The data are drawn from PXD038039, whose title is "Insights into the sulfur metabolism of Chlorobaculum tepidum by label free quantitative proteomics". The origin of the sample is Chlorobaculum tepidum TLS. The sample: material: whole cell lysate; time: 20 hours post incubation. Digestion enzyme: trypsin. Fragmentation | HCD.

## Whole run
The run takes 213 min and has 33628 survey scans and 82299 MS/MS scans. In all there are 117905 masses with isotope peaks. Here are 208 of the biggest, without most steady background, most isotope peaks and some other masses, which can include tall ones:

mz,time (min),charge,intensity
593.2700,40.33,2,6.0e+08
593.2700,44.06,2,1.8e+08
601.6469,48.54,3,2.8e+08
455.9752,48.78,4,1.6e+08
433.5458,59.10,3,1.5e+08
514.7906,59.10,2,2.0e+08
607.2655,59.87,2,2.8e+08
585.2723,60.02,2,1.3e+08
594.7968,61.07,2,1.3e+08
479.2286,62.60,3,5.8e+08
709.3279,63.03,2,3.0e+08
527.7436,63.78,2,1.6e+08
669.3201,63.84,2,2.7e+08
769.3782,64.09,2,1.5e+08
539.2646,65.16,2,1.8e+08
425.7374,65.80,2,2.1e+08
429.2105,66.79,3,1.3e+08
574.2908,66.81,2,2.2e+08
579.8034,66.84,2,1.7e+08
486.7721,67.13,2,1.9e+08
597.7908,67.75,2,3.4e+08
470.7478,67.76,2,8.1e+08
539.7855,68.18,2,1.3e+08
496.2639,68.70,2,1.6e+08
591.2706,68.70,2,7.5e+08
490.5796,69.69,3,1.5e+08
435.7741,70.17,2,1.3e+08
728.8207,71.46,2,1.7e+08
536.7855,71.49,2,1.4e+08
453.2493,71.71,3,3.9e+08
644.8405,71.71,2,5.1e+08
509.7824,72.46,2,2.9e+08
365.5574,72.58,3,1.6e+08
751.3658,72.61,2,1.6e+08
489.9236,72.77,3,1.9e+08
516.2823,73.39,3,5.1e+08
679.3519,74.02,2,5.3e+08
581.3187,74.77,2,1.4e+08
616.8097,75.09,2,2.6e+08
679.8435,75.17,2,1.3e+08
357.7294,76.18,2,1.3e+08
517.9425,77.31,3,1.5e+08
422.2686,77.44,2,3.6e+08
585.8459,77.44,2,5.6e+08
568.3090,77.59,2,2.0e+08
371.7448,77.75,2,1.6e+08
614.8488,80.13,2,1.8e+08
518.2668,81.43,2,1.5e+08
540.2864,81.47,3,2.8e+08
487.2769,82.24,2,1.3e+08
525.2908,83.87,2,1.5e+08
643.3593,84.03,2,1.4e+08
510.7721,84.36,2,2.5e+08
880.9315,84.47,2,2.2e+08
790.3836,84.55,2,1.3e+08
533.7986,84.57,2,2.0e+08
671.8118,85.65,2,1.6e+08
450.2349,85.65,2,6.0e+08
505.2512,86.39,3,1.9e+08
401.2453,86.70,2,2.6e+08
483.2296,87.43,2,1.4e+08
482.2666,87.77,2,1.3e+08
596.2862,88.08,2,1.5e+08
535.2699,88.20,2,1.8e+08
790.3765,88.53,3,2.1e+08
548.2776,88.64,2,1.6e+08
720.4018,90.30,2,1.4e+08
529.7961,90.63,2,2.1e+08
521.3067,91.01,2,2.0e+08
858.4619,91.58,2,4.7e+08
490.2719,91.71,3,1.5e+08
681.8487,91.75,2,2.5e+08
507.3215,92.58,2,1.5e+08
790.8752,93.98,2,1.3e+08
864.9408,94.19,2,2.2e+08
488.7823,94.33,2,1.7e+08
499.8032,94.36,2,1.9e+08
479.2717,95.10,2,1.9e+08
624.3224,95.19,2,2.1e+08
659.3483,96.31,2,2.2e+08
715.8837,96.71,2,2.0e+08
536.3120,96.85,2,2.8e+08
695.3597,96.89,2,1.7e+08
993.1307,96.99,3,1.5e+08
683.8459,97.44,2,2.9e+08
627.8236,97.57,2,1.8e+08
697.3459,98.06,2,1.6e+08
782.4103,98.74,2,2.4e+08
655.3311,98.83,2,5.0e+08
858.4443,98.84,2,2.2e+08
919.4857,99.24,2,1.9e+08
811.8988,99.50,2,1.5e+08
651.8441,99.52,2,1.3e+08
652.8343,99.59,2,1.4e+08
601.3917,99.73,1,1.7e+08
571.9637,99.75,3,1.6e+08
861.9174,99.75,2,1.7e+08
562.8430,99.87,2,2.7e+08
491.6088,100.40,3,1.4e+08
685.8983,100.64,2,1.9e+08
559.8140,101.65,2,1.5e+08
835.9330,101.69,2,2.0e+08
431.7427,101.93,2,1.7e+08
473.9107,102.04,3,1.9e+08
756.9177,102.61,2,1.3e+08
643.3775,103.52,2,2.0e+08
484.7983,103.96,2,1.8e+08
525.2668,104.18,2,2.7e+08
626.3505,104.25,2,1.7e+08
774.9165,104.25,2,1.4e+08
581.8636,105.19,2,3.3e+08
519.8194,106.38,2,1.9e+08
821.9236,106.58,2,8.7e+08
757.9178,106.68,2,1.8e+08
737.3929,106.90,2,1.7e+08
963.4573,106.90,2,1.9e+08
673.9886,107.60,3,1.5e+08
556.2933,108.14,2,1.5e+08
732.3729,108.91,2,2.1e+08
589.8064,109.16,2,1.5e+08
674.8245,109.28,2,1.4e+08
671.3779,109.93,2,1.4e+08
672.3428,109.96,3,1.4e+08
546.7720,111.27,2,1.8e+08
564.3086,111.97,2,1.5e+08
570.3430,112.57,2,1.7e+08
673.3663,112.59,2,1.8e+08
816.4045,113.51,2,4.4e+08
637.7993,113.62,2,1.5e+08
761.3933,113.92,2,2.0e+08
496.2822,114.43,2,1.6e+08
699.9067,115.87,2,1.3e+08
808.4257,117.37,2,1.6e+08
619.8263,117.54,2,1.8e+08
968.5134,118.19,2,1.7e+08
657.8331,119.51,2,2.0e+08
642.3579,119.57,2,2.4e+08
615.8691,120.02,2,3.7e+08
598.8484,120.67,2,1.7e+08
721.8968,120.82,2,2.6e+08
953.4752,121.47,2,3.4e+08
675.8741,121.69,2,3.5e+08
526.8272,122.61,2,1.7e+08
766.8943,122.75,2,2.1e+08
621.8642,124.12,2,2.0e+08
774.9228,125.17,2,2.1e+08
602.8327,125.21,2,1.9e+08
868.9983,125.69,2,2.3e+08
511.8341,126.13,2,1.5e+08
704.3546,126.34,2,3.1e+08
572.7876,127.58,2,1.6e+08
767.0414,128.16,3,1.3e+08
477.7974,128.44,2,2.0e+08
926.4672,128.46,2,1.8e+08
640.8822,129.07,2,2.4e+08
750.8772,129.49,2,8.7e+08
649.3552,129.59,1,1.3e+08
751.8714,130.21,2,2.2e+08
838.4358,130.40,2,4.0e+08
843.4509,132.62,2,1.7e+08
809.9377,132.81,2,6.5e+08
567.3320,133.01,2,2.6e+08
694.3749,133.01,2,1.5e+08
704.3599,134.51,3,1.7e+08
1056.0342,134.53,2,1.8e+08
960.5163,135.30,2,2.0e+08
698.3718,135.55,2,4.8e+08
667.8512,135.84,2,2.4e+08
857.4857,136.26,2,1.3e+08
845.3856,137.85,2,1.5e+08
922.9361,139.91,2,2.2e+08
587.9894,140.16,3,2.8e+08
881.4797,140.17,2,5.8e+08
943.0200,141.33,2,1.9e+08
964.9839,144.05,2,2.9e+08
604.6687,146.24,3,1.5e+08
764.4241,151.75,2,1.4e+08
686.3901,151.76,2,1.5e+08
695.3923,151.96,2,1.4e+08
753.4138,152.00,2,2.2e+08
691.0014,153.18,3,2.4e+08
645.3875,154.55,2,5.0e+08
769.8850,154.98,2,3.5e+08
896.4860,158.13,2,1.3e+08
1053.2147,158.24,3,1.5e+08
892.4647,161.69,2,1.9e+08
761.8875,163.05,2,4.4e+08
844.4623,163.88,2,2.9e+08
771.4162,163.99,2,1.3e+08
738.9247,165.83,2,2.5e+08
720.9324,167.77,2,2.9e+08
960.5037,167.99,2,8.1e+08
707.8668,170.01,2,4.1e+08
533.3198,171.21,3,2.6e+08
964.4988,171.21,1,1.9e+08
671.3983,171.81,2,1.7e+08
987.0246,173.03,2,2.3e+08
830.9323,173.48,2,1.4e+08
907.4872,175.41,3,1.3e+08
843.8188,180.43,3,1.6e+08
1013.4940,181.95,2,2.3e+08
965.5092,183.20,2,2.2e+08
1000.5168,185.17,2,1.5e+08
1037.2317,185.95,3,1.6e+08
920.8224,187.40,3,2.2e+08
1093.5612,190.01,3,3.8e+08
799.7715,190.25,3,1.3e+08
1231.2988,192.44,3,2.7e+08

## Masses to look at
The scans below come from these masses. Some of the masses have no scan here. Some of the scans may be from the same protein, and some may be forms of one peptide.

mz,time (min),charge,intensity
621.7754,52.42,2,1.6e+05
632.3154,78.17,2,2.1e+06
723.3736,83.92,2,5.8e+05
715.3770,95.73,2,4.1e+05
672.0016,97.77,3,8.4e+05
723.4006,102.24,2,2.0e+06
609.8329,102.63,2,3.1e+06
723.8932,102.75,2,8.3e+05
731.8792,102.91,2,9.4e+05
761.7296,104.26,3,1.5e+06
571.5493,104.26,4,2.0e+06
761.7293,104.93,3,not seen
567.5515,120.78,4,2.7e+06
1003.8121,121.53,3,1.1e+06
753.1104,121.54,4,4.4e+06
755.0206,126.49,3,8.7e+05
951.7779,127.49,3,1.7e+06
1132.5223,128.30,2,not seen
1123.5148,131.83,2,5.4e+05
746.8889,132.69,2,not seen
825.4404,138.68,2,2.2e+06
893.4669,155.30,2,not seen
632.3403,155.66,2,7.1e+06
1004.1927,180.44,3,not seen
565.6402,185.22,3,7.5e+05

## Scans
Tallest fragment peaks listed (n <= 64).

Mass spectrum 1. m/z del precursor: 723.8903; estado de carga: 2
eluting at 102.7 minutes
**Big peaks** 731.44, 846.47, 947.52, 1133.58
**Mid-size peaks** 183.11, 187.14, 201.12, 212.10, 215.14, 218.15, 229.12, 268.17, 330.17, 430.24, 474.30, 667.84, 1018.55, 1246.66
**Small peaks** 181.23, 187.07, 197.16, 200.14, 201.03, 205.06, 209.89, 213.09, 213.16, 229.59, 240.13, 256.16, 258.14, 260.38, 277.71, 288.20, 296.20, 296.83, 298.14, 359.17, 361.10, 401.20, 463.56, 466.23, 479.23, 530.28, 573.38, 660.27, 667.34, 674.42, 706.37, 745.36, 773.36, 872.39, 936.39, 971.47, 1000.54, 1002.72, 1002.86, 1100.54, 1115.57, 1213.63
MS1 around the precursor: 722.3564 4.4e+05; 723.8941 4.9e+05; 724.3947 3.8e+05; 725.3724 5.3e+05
Ions assigned:
ion	m/z
y2	288.20
y4	474.30
y6	674.42
y7	731.44
y8	846.47
y9	947.52
y10	1018.55
y11	1133.58
y12	1246.66
b2	201.12
b8	773.36
y10-H2O	1000.54
y11-H2O	1115.57
b2-H2O	183.11
b3-H2O	296.20
internal-DA	187.07
internal-TL-CO	187.14
internal-VI	213.16
internal-TL	215.14
internal-LD	229.12
internal-GTV-H2O	240.13
internal-GTV	258.14
internal-TLD	330.17
internal-TLDA	401.20
Candidate peptides:
1) VTLDATN(deam)GTVSVIR 99%
Source protein: Dicarboxylate transport domain-containing protein (CT1721, Q8KBR3)

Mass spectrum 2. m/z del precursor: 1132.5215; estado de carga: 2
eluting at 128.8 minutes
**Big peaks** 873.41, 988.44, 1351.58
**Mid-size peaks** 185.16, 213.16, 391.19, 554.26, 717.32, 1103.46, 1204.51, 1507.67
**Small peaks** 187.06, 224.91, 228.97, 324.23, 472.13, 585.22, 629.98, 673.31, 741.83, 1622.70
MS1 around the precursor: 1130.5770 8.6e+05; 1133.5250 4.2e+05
Ions assigned:
ion	m/z
y3	391.19
y4	554.26
y5	717.32
y7	873.41
y8	988.44
y9	1103.46
y10	1204.51
y11	1351.58
y13	1507.67
y14	1622.70
b2	213.16
a2	185.16
Candidate peptides:
1) LVLSDNDGVFTDN(deam)GVYYSER 99%
Source protein: 3-deoxy-D-manno-octulosonate 8-phosphate phosphatase KdsC (CT0824, Q8KE66)

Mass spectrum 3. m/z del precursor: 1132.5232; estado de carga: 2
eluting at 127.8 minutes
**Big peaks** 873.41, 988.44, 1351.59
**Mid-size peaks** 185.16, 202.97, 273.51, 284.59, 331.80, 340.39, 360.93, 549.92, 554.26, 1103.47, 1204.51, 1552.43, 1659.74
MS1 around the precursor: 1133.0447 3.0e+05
The same precursor as scan 2. Recurring here: that scan's y4, y7, y8, y9, y10 and y11.
Ions assigned:
ion	m/z
y4	554.26
y7	873.41
y8	988.44
y9	1103.47
y10	1204.51
y11	1351.59
a2	185.16
Candidate peptides:
1) LVLSDNDGVFTDN(deam)GVYYSER 90%
Source protein: 3-deoxy-D-manno-octulosonate 8-phosphate phosphatase KdsC (CT0824, Q8KE66)

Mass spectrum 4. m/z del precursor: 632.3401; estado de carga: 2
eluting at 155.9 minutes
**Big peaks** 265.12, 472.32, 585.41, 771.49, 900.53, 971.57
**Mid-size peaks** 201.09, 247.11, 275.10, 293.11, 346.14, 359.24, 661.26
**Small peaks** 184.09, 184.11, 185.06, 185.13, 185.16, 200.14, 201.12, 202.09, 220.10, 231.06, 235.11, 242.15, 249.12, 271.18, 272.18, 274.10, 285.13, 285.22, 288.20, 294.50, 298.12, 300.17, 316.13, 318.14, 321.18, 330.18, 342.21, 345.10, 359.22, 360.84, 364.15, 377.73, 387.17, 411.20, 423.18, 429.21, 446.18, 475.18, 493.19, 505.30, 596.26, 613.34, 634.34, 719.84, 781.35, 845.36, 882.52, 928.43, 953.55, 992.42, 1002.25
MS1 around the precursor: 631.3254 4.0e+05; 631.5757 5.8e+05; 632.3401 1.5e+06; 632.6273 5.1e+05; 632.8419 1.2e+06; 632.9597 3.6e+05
Ions assigned:
ion	m/z
y2	288.20
y3	359.24
y4	472.32
y5	585.41
y6	771.49
y7	900.53
y8	971.57
b2	293.11
b3	364.15
b4	493.19
y2-NH3	271.18
y3-NH3	342.21
y6-NH3^2+	377.73
y7-H2O	882.52
b2-H2O	275.10
b3-H2O	346.14
b4-H2O	475.18
b5-H2O	661.26
a2	265.12
internal-IA	185.13
internal-AE	201.09
internal-YA	235.11
internal-WL-CO	272.18
internal-EW-H2O	298.12
internal-WL	300.17
internal-EW	316.13
internal-AEW	387.17
internal-EWL-H2O	411.20
internal-EWL	429.21
Candidate peptides:
1) EYAEWLIALR 99%
Source protein: 3-deoxy-D-manno-octulosonate 8-phosphate phosphatase KdsC (CT0824, Q8KE66)

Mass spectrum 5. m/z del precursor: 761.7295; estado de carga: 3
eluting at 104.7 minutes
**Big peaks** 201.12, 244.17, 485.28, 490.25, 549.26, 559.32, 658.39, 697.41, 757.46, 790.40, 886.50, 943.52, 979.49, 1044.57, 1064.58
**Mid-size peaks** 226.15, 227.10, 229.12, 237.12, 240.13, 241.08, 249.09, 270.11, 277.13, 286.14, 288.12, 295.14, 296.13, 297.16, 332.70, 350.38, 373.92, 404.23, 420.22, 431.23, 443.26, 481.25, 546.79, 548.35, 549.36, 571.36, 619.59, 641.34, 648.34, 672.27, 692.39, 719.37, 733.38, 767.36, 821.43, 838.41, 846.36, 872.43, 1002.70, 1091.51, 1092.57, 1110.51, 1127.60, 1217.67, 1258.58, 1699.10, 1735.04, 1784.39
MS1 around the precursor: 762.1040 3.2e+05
Ions assigned:
ion	m/z
y5	571.36
y6	658.39
y7	757.46
y8	886.50
y9	943.52
y10	1044.57
b5^2+	297.16
b6	692.39
b7	821.43
b9	979.49
b9^2+	490.25
b10	1092.57
b10^2+	546.79
y11-CH4SO	1127.60
b9-H2O^2+	481.25
a10	1064.58
internal-ETG-H2O	270.11
internal-GVE	286.14
internal-ETG	288.12
Candidate peptides:
1) LREHGVETGIM(ox)TGEVSPSIVR 99%
Source protein: 3-deoxy-D-manno-octulosonate 8-phosphate phosphatase KdsC (CT0824, Q8KE66)

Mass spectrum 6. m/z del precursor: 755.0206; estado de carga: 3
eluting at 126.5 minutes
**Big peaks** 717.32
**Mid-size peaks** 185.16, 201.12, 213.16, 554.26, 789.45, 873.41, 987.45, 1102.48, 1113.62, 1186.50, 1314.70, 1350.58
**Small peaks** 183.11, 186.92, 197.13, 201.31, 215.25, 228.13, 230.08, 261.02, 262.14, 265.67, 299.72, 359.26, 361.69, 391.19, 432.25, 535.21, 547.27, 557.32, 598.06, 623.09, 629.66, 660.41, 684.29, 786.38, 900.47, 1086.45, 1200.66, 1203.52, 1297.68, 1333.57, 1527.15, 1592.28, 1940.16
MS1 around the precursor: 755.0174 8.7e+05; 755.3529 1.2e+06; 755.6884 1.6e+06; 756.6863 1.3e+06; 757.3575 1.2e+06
Against scan 2, the neutral mass is about 0.99 Da lighter. Recurring here: that scan's b2, y3, y4, y5 and y7. Moved by the same mass: scan 2's y8 to 987.45, y9 to 1102.48, y10 to 1203.52, y11 to 1350.58.
Ions assigned:
ion	m/z
y3	391.19
y4	554.26
y5	717.32
y7	873.41
y8	987.45
y9	1102.48
y10	1203.52
y11	1350.58
b2	213.16
y10-NH3	1186.50
y11-NH3	1333.57
a2	185.16
internal-LS-H2O	183.11
internal-LS	201.12
internal-DN	230.08
Candidate peptides:
1) LVLSDNDGVFTDNGVYYSER 90%
Source protein: 3-deoxy-D-manno-octulosonate 8-phosphate phosphatase KdsC (CT0824, Q8KE66)

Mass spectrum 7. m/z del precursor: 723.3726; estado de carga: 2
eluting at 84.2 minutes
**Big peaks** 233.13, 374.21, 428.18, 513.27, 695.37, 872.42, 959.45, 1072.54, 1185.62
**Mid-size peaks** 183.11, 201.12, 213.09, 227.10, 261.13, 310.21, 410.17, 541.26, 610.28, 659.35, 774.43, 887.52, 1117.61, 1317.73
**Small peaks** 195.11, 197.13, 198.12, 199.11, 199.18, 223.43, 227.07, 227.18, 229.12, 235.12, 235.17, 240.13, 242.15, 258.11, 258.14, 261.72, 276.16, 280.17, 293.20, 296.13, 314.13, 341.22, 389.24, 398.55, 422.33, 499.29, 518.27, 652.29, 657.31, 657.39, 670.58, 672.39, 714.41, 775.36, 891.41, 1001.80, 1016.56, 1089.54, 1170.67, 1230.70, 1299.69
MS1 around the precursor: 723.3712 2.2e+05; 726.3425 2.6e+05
Ions assigned:
ion	m/z
y4	518.27
y7	872.42
y8	959.45
y9	1072.54
y10	1185.62
b2	261.13
b3	374.21
b2-CH4SO	197.13
b3-CH4SO	310.21
a2	233.13
Candidate peptides:
1) M(ox)ILLSPQEQQSR 99%
Source protein: 3-deoxy-D-manno-octulosonate 8-phosphate phosphatase KdsC (CT0824, Q8KE66)

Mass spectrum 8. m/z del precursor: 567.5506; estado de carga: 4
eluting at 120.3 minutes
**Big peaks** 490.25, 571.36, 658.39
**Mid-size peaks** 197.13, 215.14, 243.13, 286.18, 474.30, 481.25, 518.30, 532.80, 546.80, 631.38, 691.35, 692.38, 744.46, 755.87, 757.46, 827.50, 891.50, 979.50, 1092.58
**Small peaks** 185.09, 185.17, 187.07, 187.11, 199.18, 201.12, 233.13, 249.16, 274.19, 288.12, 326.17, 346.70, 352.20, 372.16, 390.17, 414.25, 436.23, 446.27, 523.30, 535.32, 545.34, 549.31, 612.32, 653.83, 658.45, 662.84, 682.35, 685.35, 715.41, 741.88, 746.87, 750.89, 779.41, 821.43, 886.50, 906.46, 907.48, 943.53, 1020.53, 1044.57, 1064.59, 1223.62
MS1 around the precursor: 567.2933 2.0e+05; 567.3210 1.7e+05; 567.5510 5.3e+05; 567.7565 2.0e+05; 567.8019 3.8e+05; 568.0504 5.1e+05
Against scan 5, the neutral mass is about 15.99 Da lighter. The peaks in common include that scan's b10, b10^2+, y5, y6, y7, y8, y9 and y10.
Ions assigned:
ion	m/z
y2	274.19
y4	474.30
y5	571.36
y5^2+	286.18
y6	658.39
y7	757.46
y8	886.50
y9	943.53
y10	1044.57
b6	692.38
b6^2+	346.70
b7	821.43
b9	979.50
b9^2+	490.25
b10	1092.58
b10^2+	546.80
b11	1223.62
b11^2+	612.32
b12^2+	662.84
b13^2+	691.35
b14^2+	755.87
b9-H2O^2+	481.25
b12-H2O^2+	653.83
b13-H2O^2+	682.35
b14-H2O^2+	746.87
a10	1064.59
internal-SP	185.09
internal-GE	187.07
internal-VS	187.11
internal-SI	201.12
internal-ETG	288.12
Candidate peptides:
1) LREHGVETGIMTGEVSPSIVR 99%
Source protein: 3-deoxy-D-manno-octulosonate 8-phosphate phosphatase KdsC (CT0824, Q8KE66)

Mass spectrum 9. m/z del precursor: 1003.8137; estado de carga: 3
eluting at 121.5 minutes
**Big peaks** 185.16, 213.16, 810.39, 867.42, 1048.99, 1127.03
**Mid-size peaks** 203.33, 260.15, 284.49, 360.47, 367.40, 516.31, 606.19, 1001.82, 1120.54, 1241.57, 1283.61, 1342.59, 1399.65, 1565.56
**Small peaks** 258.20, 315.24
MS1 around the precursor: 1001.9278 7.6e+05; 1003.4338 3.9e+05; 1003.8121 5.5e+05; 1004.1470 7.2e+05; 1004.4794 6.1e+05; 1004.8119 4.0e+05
Ions assigned:
ion	m/z
y13^2+	810.39
y14^2+	867.42
y17^2+	1048.99
y19^2+	1127.03
y21^2+	1241.57
y23^2+	1342.59
b2	213.16
y9-NH3	1120.54
y10-NH3	1283.61
a2	185.16
Candidate peptides:
1) LVLSDNDGVFTDNGVYYSERGEEFKR 90%
Source protein: 3-deoxy-D-manno-octulosonate 8-phosphate phosphatase KdsC (CT0824, Q8KE66)

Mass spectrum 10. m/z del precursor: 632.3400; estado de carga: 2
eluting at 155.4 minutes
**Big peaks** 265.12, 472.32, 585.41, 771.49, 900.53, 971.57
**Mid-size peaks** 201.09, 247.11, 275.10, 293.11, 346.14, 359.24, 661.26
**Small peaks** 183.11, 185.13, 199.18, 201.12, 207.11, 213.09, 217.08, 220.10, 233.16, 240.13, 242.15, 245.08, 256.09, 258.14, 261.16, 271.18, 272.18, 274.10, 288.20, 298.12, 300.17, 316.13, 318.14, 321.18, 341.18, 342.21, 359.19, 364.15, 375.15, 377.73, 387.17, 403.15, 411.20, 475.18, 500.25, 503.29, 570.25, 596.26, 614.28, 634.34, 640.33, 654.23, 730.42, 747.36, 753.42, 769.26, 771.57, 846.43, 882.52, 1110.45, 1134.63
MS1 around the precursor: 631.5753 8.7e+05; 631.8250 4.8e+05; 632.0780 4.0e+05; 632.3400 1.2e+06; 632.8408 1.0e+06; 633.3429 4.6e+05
Same precursor as scan 4. The peaks in common include scan 4's b3, y2, y3, y4, y5, y6, y7 and y8.
Ions assigned:
ion	m/z
y2	288.20
y3	359.24
y4	472.32
y5	585.41
y6	771.49
y7	900.53
y8	971.57
y9	1134.63
b2	293.11
b3	364.15
y2-NH3	271.18
y3-NH3	342.21
y6-NH3^2+	377.73
y7-H2O	882.52
b2-H2O	275.10
b3-H2O	346.14
b4-H2O	475.18
b5-H2O	661.26
a2	265.12
internal-IA	185.13
internal-AE	201.09
internal-WL-CO	272.18
internal-EW-H2O	298.12
internal-WL	300.17
internal-EW	316.13
internal-AEW	387.17
internal-AEWL	500.25
Candidate peptides:
1) EYAEWLIALR 99%
Source protein: 3-deoxy-D-manno-octulosonate 8-phosphate phosphatase KdsC (CT0824, Q8KE66)

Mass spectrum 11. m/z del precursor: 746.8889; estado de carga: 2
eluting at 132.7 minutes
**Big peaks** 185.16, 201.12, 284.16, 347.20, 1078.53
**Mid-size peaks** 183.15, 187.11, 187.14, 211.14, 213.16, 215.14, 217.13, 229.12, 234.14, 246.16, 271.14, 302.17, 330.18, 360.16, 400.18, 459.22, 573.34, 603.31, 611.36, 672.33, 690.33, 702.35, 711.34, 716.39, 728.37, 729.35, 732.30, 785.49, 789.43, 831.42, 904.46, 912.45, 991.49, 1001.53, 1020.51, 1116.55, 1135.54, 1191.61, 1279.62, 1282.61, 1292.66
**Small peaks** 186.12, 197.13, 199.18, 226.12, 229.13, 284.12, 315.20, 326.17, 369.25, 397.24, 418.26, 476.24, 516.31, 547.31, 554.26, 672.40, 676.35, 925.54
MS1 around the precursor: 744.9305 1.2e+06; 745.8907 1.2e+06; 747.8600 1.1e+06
Ions assigned:
ion	m/z
y2	234.14
y4	418.26
y5	547.31
y6	676.35
y7	789.43
y8	904.46
y9	991.49
y10	1078.53
y11	1191.61
y12	1292.66
b2	201.12
b3	302.17
b3-H2O	284.16
b4-H2O	397.24
Candidate peptides:
1) SLTLSSDIEEAISK 99%
Source protein: Dicarboxylate transport domain-containing protein (CT1721, Q8KBR3)
Likely co-fragmented peptide: IPFDFQNDVIER, charge 2, m/z 746.88; its peaks: b2 211.14, y4 516.31, y8 1020.51, y9 1135.54, y10 1282.61

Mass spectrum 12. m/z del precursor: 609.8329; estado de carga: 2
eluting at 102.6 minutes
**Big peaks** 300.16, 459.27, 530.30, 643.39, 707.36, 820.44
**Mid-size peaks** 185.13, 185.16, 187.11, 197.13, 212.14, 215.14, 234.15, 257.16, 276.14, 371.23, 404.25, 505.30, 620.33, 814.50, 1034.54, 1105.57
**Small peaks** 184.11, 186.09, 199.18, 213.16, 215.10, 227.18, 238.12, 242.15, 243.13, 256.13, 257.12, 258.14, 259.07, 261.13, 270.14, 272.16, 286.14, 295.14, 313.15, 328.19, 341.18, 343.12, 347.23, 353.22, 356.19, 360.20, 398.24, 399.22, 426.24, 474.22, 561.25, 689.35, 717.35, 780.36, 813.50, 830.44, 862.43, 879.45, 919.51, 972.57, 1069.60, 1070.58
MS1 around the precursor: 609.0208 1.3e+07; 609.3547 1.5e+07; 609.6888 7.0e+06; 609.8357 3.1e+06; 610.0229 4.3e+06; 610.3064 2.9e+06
Ions assigned:
ion	m/z
y2	234.15
y3	347.23
y4	404.25
y5	505.30
y6	620.33
y7	707.36
y8	820.44
y9	919.51
y10	1034.54
y11	1105.57
b2	185.13
b3	300.16
b4	399.22
y7-H2O	689.35
a3	272.16
a4	371.23
internal-GLS	258.14
internal-ADV	286.14
internal-DVL	328.19
Candidate peptides:
1) LADVLSDTGLSK 99%
Source protein: 3-deoxy-D-manno-octulosonate 8-phosphate phosphatase KdsC (CT0824, Q8KE66)
Likely co-fragmented peptide: VLM(ox)KPATPGTGLIAGGAVR, charge 3, m/z 609.02; its peaks: b2 213.16, b3 360.20, y5 459.27, y6 530.30, y7 643.39, y9 813.50

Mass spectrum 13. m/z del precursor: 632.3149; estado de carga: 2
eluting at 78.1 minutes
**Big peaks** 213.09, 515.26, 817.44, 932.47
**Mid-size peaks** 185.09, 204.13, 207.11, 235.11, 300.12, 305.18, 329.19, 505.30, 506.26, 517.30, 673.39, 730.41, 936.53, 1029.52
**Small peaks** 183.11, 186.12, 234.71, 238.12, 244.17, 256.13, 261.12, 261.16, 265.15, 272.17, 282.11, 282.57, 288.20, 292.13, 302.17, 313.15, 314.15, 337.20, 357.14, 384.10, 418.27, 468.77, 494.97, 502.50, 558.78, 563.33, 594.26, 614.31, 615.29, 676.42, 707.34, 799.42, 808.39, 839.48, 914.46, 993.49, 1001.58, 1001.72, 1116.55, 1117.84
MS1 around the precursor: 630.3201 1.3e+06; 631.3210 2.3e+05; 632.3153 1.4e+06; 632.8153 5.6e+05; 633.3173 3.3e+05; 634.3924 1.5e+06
Ions assigned:
ion	m/z
y2	204.13
y3	305.18
y4	418.27
y5	505.30
y7	673.39
y7^2+	337.20
y8	730.41
y9	817.44
y10	932.47
y11	1029.52
y11^2+	515.26
y12	1116.55
y12^2+	558.78
b2	235.11
y2-H2O	186.12
y9-H2O	799.42
y10-H2O	914.46
y11-H2O^2+	506.26
b3-H2O	314.15
a2	207.11
internal-SP	185.09
internal-PD	213.09
internal-PAS-H2O	238.12
internal-PAS	256.13
internal-SPD-H2O	282.11
internal-SPD	300.12
internal-SLT	302.17
internal-SGPA	313.15
internal-PDSG	357.14
Candidate peptides:
1) FSPDSGPASLTGK 99%
Source protein: Dicarboxylate transport domain-containing protein (CT1721, Q8KBR3)

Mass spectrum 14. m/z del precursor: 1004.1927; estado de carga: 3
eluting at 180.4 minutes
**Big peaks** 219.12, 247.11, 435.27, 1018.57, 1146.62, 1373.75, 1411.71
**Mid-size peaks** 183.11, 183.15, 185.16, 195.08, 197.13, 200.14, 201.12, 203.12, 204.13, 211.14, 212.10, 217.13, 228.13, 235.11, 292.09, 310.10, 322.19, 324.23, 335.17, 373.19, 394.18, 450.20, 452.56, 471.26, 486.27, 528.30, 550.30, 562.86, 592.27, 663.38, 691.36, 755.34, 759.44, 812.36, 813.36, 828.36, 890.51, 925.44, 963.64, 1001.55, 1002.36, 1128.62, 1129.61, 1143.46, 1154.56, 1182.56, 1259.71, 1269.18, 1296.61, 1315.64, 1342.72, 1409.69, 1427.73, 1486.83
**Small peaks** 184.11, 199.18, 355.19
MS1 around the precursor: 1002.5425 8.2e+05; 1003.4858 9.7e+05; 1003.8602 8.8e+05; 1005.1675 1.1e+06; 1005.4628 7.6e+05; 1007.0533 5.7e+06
Ions assigned:
ion	m/z
y2	322.19
y3	435.27
y4	550.30
y5	663.38
y7	890.51
y8	1018.57
y9	1146.62
y10	1259.71
y11	1373.75
y12	1486.83
y21^2+	1269.18
y22^2+	1342.72
b2	212.10
b10	1182.56
b11	1296.61
b12	1409.69
y6-NH3	759.44
y8-NH3	1001.55
y9-H2O	1128.62
y9-NH3	1129.61
b2-NH3	195.08
b3-NH3	310.10
a2	184.11
a10	1154.56
internal-PV	197.13
internal-NL-CO	200.14
internal-NL	228.13
Candidate peptides:
1) NPDFQNNRPVNLN(deam)LNIQQNLLDLFR 65%
2) NPDFQNNRPVNLNLNIQQNLLDLFR selected as M+1 25%
Source protein: Dicarboxylate transport domain-containing protein (CT1721, Q8KBR3)

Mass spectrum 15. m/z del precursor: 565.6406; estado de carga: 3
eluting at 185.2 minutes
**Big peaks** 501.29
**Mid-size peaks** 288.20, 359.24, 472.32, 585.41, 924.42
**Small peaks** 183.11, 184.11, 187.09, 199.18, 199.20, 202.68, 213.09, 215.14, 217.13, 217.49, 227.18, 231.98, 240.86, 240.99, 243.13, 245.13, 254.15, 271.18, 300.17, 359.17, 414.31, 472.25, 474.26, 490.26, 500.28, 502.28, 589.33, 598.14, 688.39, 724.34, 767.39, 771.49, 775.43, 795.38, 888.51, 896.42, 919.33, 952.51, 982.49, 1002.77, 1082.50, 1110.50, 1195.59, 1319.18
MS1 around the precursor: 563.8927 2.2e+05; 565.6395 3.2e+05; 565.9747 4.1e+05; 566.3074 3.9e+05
Relative to scan 4, the neutral mass is about 431.23 Da heavier. Shared peaks include that scan's y2, y3, y4, y5 and y6. Shifted by that mass: scan 4's b2 to 724.34 (b6 here), b3 to 795.38 (b7 here), b4 to 924.42 (b8 here).
Ions assigned:
ion	m/z
y2	288.20
y3	359.24
y4	472.32
y5	585.41
y6	771.49
b6	724.34
b7	795.38
b8	924.42
b9	1110.50
y2-NH3	271.18
a7	767.39
a8	896.42
a9	1082.50
Candidate peptides:
1) GAFREYAEWLIALR 99%
Source protein: 3-deoxy-D-manno-octulosonate 8-phosphate phosphatase KdsC (CT0824, Q8KE66)

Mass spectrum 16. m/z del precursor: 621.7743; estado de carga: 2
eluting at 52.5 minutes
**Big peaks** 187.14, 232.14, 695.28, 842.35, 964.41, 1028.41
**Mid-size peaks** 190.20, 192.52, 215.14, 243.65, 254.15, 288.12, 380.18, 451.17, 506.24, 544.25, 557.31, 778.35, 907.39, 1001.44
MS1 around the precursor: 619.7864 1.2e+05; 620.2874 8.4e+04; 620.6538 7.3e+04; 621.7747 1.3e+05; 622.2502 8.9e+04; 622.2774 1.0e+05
Ions assigned:
ion	m/z
y2	232.14
y7	695.28
y8	842.35
y10	1028.41
b2	215.14
y6-CH4SO	544.25
y8-CH4SO	778.35
y9-CH4SO	907.39
y10-CH4SO	964.41
b3-H2O	254.15
a2	187.14
internal-TGE	288.12
Candidate peptides:
1) LTGEFSGGM(ox)N(deam)GR 85%
Source protein: Dicarboxylate transport domain-containing protein (CT1721, Q8KBR3)

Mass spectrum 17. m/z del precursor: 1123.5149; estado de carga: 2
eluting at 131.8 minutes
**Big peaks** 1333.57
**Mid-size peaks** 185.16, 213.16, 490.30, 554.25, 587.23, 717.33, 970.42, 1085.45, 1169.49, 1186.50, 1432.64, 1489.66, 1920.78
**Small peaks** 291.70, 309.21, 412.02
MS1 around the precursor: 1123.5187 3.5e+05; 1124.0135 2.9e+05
Against scan 6, the neutral mass is about 17.02 Da lighter. Recurring here: that scan's b2 and y4. Shifted by that mass: scan 6's y8 to 970.42, y9 to 1085.45, y10 to 1186.50, y11 to 1333.57.
Ions assigned:
ion	m/z
y4	554.25
y8	970.42
y9	1085.45
y10	1186.50
y11	1333.57
y12	1432.64
y13	1489.66
y17	1920.78
b2	213.16
a2	185.16
Candidate peptides:
1) LVLSDNDGVFTDN(-nh3)GVYYSER 70%
Source protein: 3-deoxy-D-manno-octulosonate 8-phosphate phosphatase KdsC (CT0824, Q8KE66), if the peptide is right

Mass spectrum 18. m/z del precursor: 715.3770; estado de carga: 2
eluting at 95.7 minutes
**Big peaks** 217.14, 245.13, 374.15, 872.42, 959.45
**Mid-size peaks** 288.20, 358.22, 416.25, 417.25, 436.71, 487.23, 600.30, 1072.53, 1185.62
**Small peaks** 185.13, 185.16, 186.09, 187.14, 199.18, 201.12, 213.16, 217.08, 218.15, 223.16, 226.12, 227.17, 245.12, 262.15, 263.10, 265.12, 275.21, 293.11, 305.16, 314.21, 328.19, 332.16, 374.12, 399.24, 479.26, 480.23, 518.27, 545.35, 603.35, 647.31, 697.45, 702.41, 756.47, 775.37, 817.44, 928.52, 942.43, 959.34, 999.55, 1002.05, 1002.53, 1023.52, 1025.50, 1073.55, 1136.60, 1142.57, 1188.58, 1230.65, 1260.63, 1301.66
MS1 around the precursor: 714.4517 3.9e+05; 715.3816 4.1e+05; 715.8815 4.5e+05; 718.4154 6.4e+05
Compared with scan 7, the neutral mass is about 15.99 Da lighter. Shared peaks include scan 7's y4, y7, y8, y9 and y10. Moved by the same mass: that scan's b2 to 245.13, b3 to 358.22.
Ions assigned:
ion	m/z
y2	262.15
y4	518.27
y5	647.31
y6	775.37
y7	872.42
y7^2+	436.71
y8	959.45
y8^2+	480.23
y9	1072.53
y10	1185.62
b2	245.13
b3	358.22
y8-NH3	942.43
b9-NH3	1023.52
a2	217.14
internal-IL-CO	199.18
internal-LS	201.12
internal-PQ	226.12
internal-IL	227.17
internal-LLS	314.21
Candidate peptides:
1) MILLSPQEQQSR 99%
Source protein: 3-deoxy-D-manno-octulosonate 8-phosphate phosphatase KdsC (CT0824, Q8KE66)

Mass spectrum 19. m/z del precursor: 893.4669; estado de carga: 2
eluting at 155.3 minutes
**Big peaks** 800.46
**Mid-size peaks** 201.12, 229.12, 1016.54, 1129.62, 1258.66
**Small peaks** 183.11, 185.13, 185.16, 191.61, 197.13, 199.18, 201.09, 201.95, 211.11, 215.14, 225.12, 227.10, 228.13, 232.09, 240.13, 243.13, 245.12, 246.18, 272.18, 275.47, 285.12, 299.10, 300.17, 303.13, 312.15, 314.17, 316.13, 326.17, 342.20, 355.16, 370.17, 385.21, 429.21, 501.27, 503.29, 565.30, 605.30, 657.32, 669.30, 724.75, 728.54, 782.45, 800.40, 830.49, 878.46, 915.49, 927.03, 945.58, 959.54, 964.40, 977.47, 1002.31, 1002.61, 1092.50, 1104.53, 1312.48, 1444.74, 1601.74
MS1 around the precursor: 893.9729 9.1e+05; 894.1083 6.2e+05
Ions assigned:
ion	m/z
y4	503.29
y7	800.46
y8	915.49
y9	1016.54
y10	1129.62
y11	1258.66
y12	1444.74
b2	229.12
b3	342.20
b5	657.32
y7-H2O	782.45
b2-H2O	211.11
a2	201.12
internal-IT-H2O	197.13
internal-IT	215.14
internal-EI-H2O	225.12
internal-LN	228.13
internal-EI	243.13
internal-LW-CO	272.18
internal-LW	300.17
internal-WE	316.13
internal-LWE	429.21
Candidate peptides:
1) EVLWEITDPSITLNR 90%
Source protein: Dicarboxylate transport domain-containing protein (CT1721, Q8KBR3)

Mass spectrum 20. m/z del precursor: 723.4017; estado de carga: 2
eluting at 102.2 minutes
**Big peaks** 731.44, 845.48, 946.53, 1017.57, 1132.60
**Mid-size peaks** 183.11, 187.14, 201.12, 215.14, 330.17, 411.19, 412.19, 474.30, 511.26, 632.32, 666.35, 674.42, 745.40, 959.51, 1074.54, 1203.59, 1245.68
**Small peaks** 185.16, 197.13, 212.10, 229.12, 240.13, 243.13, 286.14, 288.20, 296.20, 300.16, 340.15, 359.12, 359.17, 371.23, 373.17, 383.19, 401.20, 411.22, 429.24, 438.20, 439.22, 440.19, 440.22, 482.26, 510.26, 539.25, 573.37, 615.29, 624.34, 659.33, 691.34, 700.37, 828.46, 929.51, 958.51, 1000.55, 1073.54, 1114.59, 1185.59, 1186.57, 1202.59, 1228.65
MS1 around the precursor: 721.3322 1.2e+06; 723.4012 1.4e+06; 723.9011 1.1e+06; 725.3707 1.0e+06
Against scan 1, this peptide measures about 0.98 Da lighter. Shared peaks include scan 1's b2, y2, y4, y6 and y7. Shifted by that mass: scan 1's y8 to 845.48, y9 to 946.53, y10 to 1017.57, y11 to 1132.60, y12 to 1245.68.
Ions assigned:
ion	m/z
y2	288.20
y4	474.30
y5	573.37
y6	674.42
y7	731.44
y8	845.48
y9	946.53
y10	1017.57
y11	1132.60
y12	1245.68
b2	201.12
b4	429.24
y8-NH3	828.46
y9-NH3	929.51
y10-NH3	1000.55
y11-H2O	1114.59
y12-NH3	1228.65
b2-H2O	183.11
b3-H2O	296.20
b4-H2O	411.22
b5-H2O	482.26
internal-TL-CO	187.14
internal-TL-H2O	197.13
internal-TL	215.14
internal-LD	229.12
internal-LDA	300.16
internal-TLD	330.17
internal-TLDA	401.20
Candidate peptides:
1) VTLDATNGTVSVIR 99%
Source protein: Dicarboxylate transport domain-containing protein (CT1721, Q8KBR3)

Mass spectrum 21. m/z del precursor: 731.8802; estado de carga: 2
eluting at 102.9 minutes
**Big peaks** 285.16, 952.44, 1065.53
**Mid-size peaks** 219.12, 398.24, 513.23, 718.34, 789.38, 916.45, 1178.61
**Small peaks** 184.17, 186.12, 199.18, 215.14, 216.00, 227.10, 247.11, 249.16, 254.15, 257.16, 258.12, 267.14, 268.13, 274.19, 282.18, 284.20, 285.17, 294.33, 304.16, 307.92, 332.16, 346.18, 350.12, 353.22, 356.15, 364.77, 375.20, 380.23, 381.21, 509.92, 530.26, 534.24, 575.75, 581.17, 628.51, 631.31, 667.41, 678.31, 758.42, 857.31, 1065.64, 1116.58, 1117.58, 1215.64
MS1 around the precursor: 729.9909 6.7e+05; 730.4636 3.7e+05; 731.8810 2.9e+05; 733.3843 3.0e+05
Ions assigned:
ion	m/z
y2	304.16
y4	530.26
y5	631.31
y6	718.34
y7	789.38
y8	952.44
y9	1065.53
y10	1178.61
b3	285.16
b4	398.24
y4-NH3	513.23
b3-H2O	267.14
b3-NH3	268.13
b4-H2O	380.23
b4-NH3	381.21
a3	257.16
internal-PE	227.10
internal-GLI	284.20
internal-PEE	356.15
Candidate peptides:
1) NGLIIYASTPEER 99%
Source protein: Dicarboxylate transport domain-containing protein (CT1721, Q8KBR3)

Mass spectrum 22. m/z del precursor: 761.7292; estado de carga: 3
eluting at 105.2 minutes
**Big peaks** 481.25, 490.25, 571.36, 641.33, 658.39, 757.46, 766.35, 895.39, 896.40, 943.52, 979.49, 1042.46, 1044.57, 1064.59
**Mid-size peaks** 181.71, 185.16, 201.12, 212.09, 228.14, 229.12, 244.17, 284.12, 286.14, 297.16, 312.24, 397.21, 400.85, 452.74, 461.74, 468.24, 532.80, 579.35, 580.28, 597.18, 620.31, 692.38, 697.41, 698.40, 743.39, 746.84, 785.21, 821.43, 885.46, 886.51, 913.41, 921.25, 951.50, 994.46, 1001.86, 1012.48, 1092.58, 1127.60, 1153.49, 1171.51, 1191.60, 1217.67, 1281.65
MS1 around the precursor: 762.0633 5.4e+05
Same precursor as scan 5. The peaks in common include that scan's b9^2+, b10, y5, y6, y7, y8, y9 and y10.
Ions assigned:
ion	m/z
y5	571.36
y6	658.39
y7	757.46
y8	886.51
y9	943.52
y10	1044.57
y11	1191.60
b5^2+	297.16
b6	692.38
b7	821.43
b8^2+	461.74
b9	979.49
b9^2+	490.25
b10	1092.58
b11^2+	620.31
b8-H2O^2+	452.74
b9-H2O^2+	481.25
a9	951.50
a10	1064.59
internal-SI	201.12
internal-VE	229.12
internal-GVE	286.14
Candidate peptides:
1) LREHGVETGIM(ox)TGEVSPSIVR 99%
Source protein: 3-deoxy-D-manno-octulosonate 8-phosphate phosphatase KdsC (CT0824, Q8KE66)

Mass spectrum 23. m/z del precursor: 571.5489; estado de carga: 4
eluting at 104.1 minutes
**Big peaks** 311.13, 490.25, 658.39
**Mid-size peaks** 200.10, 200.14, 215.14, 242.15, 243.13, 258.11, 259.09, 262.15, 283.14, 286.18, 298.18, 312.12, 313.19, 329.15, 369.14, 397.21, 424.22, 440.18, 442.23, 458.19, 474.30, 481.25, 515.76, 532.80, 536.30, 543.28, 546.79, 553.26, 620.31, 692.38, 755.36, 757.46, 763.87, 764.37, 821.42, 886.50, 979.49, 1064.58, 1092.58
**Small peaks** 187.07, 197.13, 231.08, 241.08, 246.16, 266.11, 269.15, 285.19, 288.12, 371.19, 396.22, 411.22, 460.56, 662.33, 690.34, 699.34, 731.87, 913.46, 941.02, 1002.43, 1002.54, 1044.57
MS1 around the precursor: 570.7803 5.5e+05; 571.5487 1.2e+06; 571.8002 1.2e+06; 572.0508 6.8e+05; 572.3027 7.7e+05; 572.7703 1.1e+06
The same neutral mass as scan 5, in a different charge state. The peaks in common include that scan's b9, b9^2+, b10, b10^2+, y6, y7, y8 and y10.
Ions assigned:
ion	m/z
y4	474.30
y5^2+	286.18
y6	658.39
y7	757.46
y8	886.50
y10	1044.57
y20^4+	543.28
b4	536.30
b6	692.38
b7	821.42
b9	979.49
b9^2+	490.25
b10	1092.58
b10^2+	546.79
b11^2+	620.31
b13^2+	699.34
b14^2+	763.87
b9-H2O^2+	481.25
b13-H2O^2+	690.34
b14-NH3^2+	755.36
a10	1064.58
internal-GE	187.07
internal-ETG	288.12
internal-PSI	298.18
internal-VSPS	371.19
b14^2+ 13C	764.37
Candidate peptides:
1) LREHGVETGIM(ox)TGEVSPSIVR 99%
Source protein: 3-deoxy-D-manno-octulosonate 8-phosphate phosphatase KdsC (CT0824, Q8KE66)

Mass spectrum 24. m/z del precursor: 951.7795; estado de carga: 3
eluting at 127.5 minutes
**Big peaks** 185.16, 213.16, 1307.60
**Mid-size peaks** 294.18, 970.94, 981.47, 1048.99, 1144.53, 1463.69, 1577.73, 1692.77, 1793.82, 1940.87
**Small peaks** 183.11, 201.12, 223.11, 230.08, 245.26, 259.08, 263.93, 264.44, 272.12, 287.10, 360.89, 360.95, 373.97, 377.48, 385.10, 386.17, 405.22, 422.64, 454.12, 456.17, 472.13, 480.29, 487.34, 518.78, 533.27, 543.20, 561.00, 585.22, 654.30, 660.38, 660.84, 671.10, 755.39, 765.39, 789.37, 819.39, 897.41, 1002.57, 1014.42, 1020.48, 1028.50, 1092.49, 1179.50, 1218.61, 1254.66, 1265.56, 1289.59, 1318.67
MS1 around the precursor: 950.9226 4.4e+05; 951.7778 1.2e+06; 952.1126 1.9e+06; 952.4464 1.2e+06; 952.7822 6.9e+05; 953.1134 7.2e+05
Against scan 9, the neutral mass is about 156.10 Da lighter. Shared peaks include that scan's b2. Shifted by that mass, divided by the ion's charge: that scan's y14^2+ to 789.37 (y13^2+ here), y17^2+ to 970.94 (y16^2+ here), y19^2+ to 1048.99 (y18^2+ here).
Ions assigned:
ion	m/z
y2	294.18
y6	765.39
y8	981.47
y9	1144.53
y10	1307.60
y10^2+	654.30
y12	1463.69
y13	1577.73
y13^2+	789.37
y14	1692.77
y15	1793.82
y15^2+	897.41
y16	1940.87
y16^2+	970.94
y17^2+	1020.48
y18^2+	1048.99
b2	213.16
y3-H2O	405.22
y10-H2O	1289.59
a2	185.16
internal-LS-H2O	183.11
internal-LS	201.12
internal-DN	230.08
internal-DGV	272.12
internal-NDG	287.10
internal-NDGV	386.17
Candidate peptides:
1) LVLSDNDGVFTDNGVYYSERGEEFK 99%
Source protein: 3-deoxy-D-manno-octulosonate 8-phosphate phosphatase KdsC (CT0824, Q8KE66)

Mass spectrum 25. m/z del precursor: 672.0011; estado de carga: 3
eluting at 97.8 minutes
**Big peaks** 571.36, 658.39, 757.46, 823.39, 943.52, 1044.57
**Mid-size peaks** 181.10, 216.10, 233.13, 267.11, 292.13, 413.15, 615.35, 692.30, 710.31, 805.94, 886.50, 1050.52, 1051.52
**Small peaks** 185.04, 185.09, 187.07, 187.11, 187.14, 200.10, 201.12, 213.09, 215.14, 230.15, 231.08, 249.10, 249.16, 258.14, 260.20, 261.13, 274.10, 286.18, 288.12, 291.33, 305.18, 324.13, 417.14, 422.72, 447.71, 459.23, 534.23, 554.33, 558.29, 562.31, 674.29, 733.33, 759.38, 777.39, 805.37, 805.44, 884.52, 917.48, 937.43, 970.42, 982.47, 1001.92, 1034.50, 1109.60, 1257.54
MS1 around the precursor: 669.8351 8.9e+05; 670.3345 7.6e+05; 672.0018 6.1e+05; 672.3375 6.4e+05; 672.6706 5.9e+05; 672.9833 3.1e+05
Relative to scan 22, the neutral mass is about 269.18 Da lighter. The peaks in common include scan 22's y5, y6, y7, y8, y9 and y10. Shifted by that mass: scan 22's b9 to 710.31 (b7 here), b10 to 823.39 (b8 here).
Ions assigned:
ion	m/z
y5	571.36
y5^2+	286.18
y6	658.39
y7	757.46
y8	886.50
y9	943.52
y10	1044.57
b2	267.11
b3	324.13
b7	710.31
b8	823.39
b9	970.42
b12	1257.54
y5-NH3	554.33
b2-H2O	249.10
b5-H2O	534.23
b7-H2O	692.30
internal-SP	185.09
internal-GE	187.07
internal-VS	187.11
internal-SI	201.12
internal-IM(ox)-CO	233.13
internal-IM(ox)	261.13
internal-ETG	288.12
Candidate peptides:
1) EHGVETGIM(ox)TGEVSPSIVR 99%
Source protein: 3-deoxy-D-manno-octulosonate 8-phosphate phosphatase KdsC (CT0824, Q8KE66)

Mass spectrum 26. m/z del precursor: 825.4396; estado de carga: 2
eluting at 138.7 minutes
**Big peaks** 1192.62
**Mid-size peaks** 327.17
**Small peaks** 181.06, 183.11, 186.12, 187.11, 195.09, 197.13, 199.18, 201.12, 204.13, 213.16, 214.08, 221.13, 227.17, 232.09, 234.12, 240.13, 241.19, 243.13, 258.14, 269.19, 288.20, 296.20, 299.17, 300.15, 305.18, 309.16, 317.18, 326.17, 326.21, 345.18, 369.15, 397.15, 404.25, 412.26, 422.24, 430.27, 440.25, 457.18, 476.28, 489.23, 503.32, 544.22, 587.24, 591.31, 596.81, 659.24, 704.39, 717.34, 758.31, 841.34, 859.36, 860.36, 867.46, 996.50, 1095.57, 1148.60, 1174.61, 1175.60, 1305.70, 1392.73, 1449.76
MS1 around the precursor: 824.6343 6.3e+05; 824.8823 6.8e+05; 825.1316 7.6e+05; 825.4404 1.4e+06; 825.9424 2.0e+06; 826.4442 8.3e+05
Ions assigned:
ion	m/z
y2	288.20
y4	476.28
y5	591.31
y6	704.39
y7	867.46
y8	996.50
y9	1095.57
y10	1192.62
y10^2+	596.81
y11	1305.70
y12	1392.73
y13	1449.76
b2	201.12
b3	258.14
b4	345.18
y10-NH3	1175.60
b2-H2O	183.11
b3-H2O	240.13
b4-H2O	327.17
b5-H2O	440.25
a4	317.18
internal-PV	197.13
internal-SGS-H2O	214.08
internal-SGS	232.09
internal-PVE	326.17
internal-PVEY	489.23
internal-PVEYLD	717.34
Candidate peptides:
1) LSGSIPVEYLDSTIR 99%
Source protein: Dicarboxylate transport domain-containing protein (CT1721, Q8KBR3)
Likely co-fragmented peptide: SDGHFDVTFTDANGSEHKENFEDVLVVTGK, charge 4, m/z 824.39; its peaks: y2 204.13, y3 305.18, b4 397.15, y4 404.25, y5 503.32, b5 544.22, b6 659.24, b7 758.31, b8 859.36

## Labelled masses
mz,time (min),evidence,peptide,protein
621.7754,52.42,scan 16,LTGEFSGGM(ox)N(deam)GR,Dicarboxylate transport domain-containing protein (Q8KBR3)
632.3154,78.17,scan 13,FSPDSGPASLTGK,Dicarboxylate transport domain-containing protein (Q8KBR3)
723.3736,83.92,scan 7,M(ox)ILLSPQEQQSR,3-deoxy-D-manno-octulosonate 8-phosphate phosphatase KdsC (Q8KE66)
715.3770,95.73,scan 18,MILLSPQEQQSR,3-deoxy-D-manno-octulosonate 8-phosphate phosphatase KdsC (Q8KE66)
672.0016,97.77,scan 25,EHGVETGIM(ox)TGEVSPSIVR,3-deoxy-D-manno-octulosonate 8-phosphate phosphatase KdsC (Q8KE66)
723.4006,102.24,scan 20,VTLDATNGTVSVIR,Dicarboxylate transport domain-containing protein (Q8KBR3)
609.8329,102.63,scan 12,LADVLSDTGLSK,3-deoxy-D-manno-octulosonate 8-phosphate phosphatase KdsC (Q8KE66)
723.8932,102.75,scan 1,VTLDATN(deam)GTVSVIR,Dicarboxylate transport domain-containing protein (Q8KBR3)
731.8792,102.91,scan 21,NGLIIYASTPEER,Dicarboxylate transport domain-containing protein (Q8KBR3)
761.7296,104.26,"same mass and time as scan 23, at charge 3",LREHGVETGIM(ox)TGEVSPSIVR,3-deoxy-D-manno-octulosonate 8-phosphate phosphatase KdsC (Q8KE66)
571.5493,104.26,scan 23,LREHGVETGIM(ox)TGEVSPSIVR,3-deoxy-D-manno-octulosonate 8-phosphate phosphatase KdsC (Q8KE66)
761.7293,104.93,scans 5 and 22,LREHGVETGIM(ox)TGEVSPSIVR,3-deoxy-D-manno-octulosonate 8-phosphate phosphatase KdsC (Q8KE66)
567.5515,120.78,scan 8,LREHGVETGIMTGEVSPSIVR,3-deoxy-D-manno-octulosonate 8-phosphate phosphatase KdsC (Q8KE66)
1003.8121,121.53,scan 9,LVLSDNDGVFTDNGVYYSERGEEFKR,3-deoxy-D-manno-octulosonate 8-phosphate phosphatase KdsC (Q8KE66)
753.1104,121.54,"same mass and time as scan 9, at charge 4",LVLSDNDGVFTDNGVYYSERGEEFKR,3-deoxy-D-manno-octulosonate 8-phosphate phosphatase KdsC (Q8KE66)
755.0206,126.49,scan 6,LVLSDNDGVFTDNGVYYSER,3-deoxy-D-manno-octulosonate 8-phosphate phosphatase KdsC (Q8KE66)
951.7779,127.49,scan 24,LVLSDNDGVFTDNGVYYSERGEEFK,3-deoxy-D-manno-octulosonate 8-phosphate phosphatase KdsC (Q8KE66)
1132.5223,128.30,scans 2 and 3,LVLSDNDGVFTDN(deam)GVYYSER,3-deoxy-D-manno-octulosonate 8-phosphate phosphatase KdsC (Q8KE66)
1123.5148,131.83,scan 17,LVLSDNDGVFTDN(-nh3)GVYYSER (uncertain),"3-deoxy-D-manno-octulosonate 8-phosphate phosphatase KdsC (Q8KE66), if the peptide is right"
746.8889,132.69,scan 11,SLTLSSDIEEAISK,Dicarboxylate transport domain-containing protein (Q8KBR3)
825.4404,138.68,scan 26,LSGSIPVEYLDSTIR,Dicarboxylate transport domain-containing protein (Q8KBR3)
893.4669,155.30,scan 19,EVLWEITDPSITLNR,Dicarboxylate transport domain-containing protein (Q8KBR3)
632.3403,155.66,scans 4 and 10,EYAEWLIALR,3-deoxy-D-manno-octulosonate 8-phosphate phosphatase KdsC (Q8KE66)
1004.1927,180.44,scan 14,NPDFQNNRPVNLN(deam)LNIQQNLLDLFR (uncertain),Dicarboxylate transport domain-containing protein (Q8KBR3)
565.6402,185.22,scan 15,GAFREYAEWLIALR,3-deoxy-D-manno-octulosonate 8-phosphate phosphatase KdsC (Q8KE66)

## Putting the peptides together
- Scans 1, 11, 13, 14, 16, 19, 20, 21 and 26: 8 peptides of Dicarboxylate transport domain-containing protein (CT1721, Q8KBR3). These scans cover residues 264-291, 335-348, 392-403, 454-468, 595-607 and 651-689 of its 702 residues.
- Scans 2, 3, 4, 5, 6, 7, 8, 9, 10, 12, 15, 18, 22, 23, 24 and 25: 9 peptides of 3-deoxy-D-manno-octulosonate 8-phosphate phosphatase KdsC (CT0824, Q8KE66). These scans cover residues 1-12, 18-43, 55-75, 96-107 and 157-170 of its 172 residues. Scan 17 may belong here too.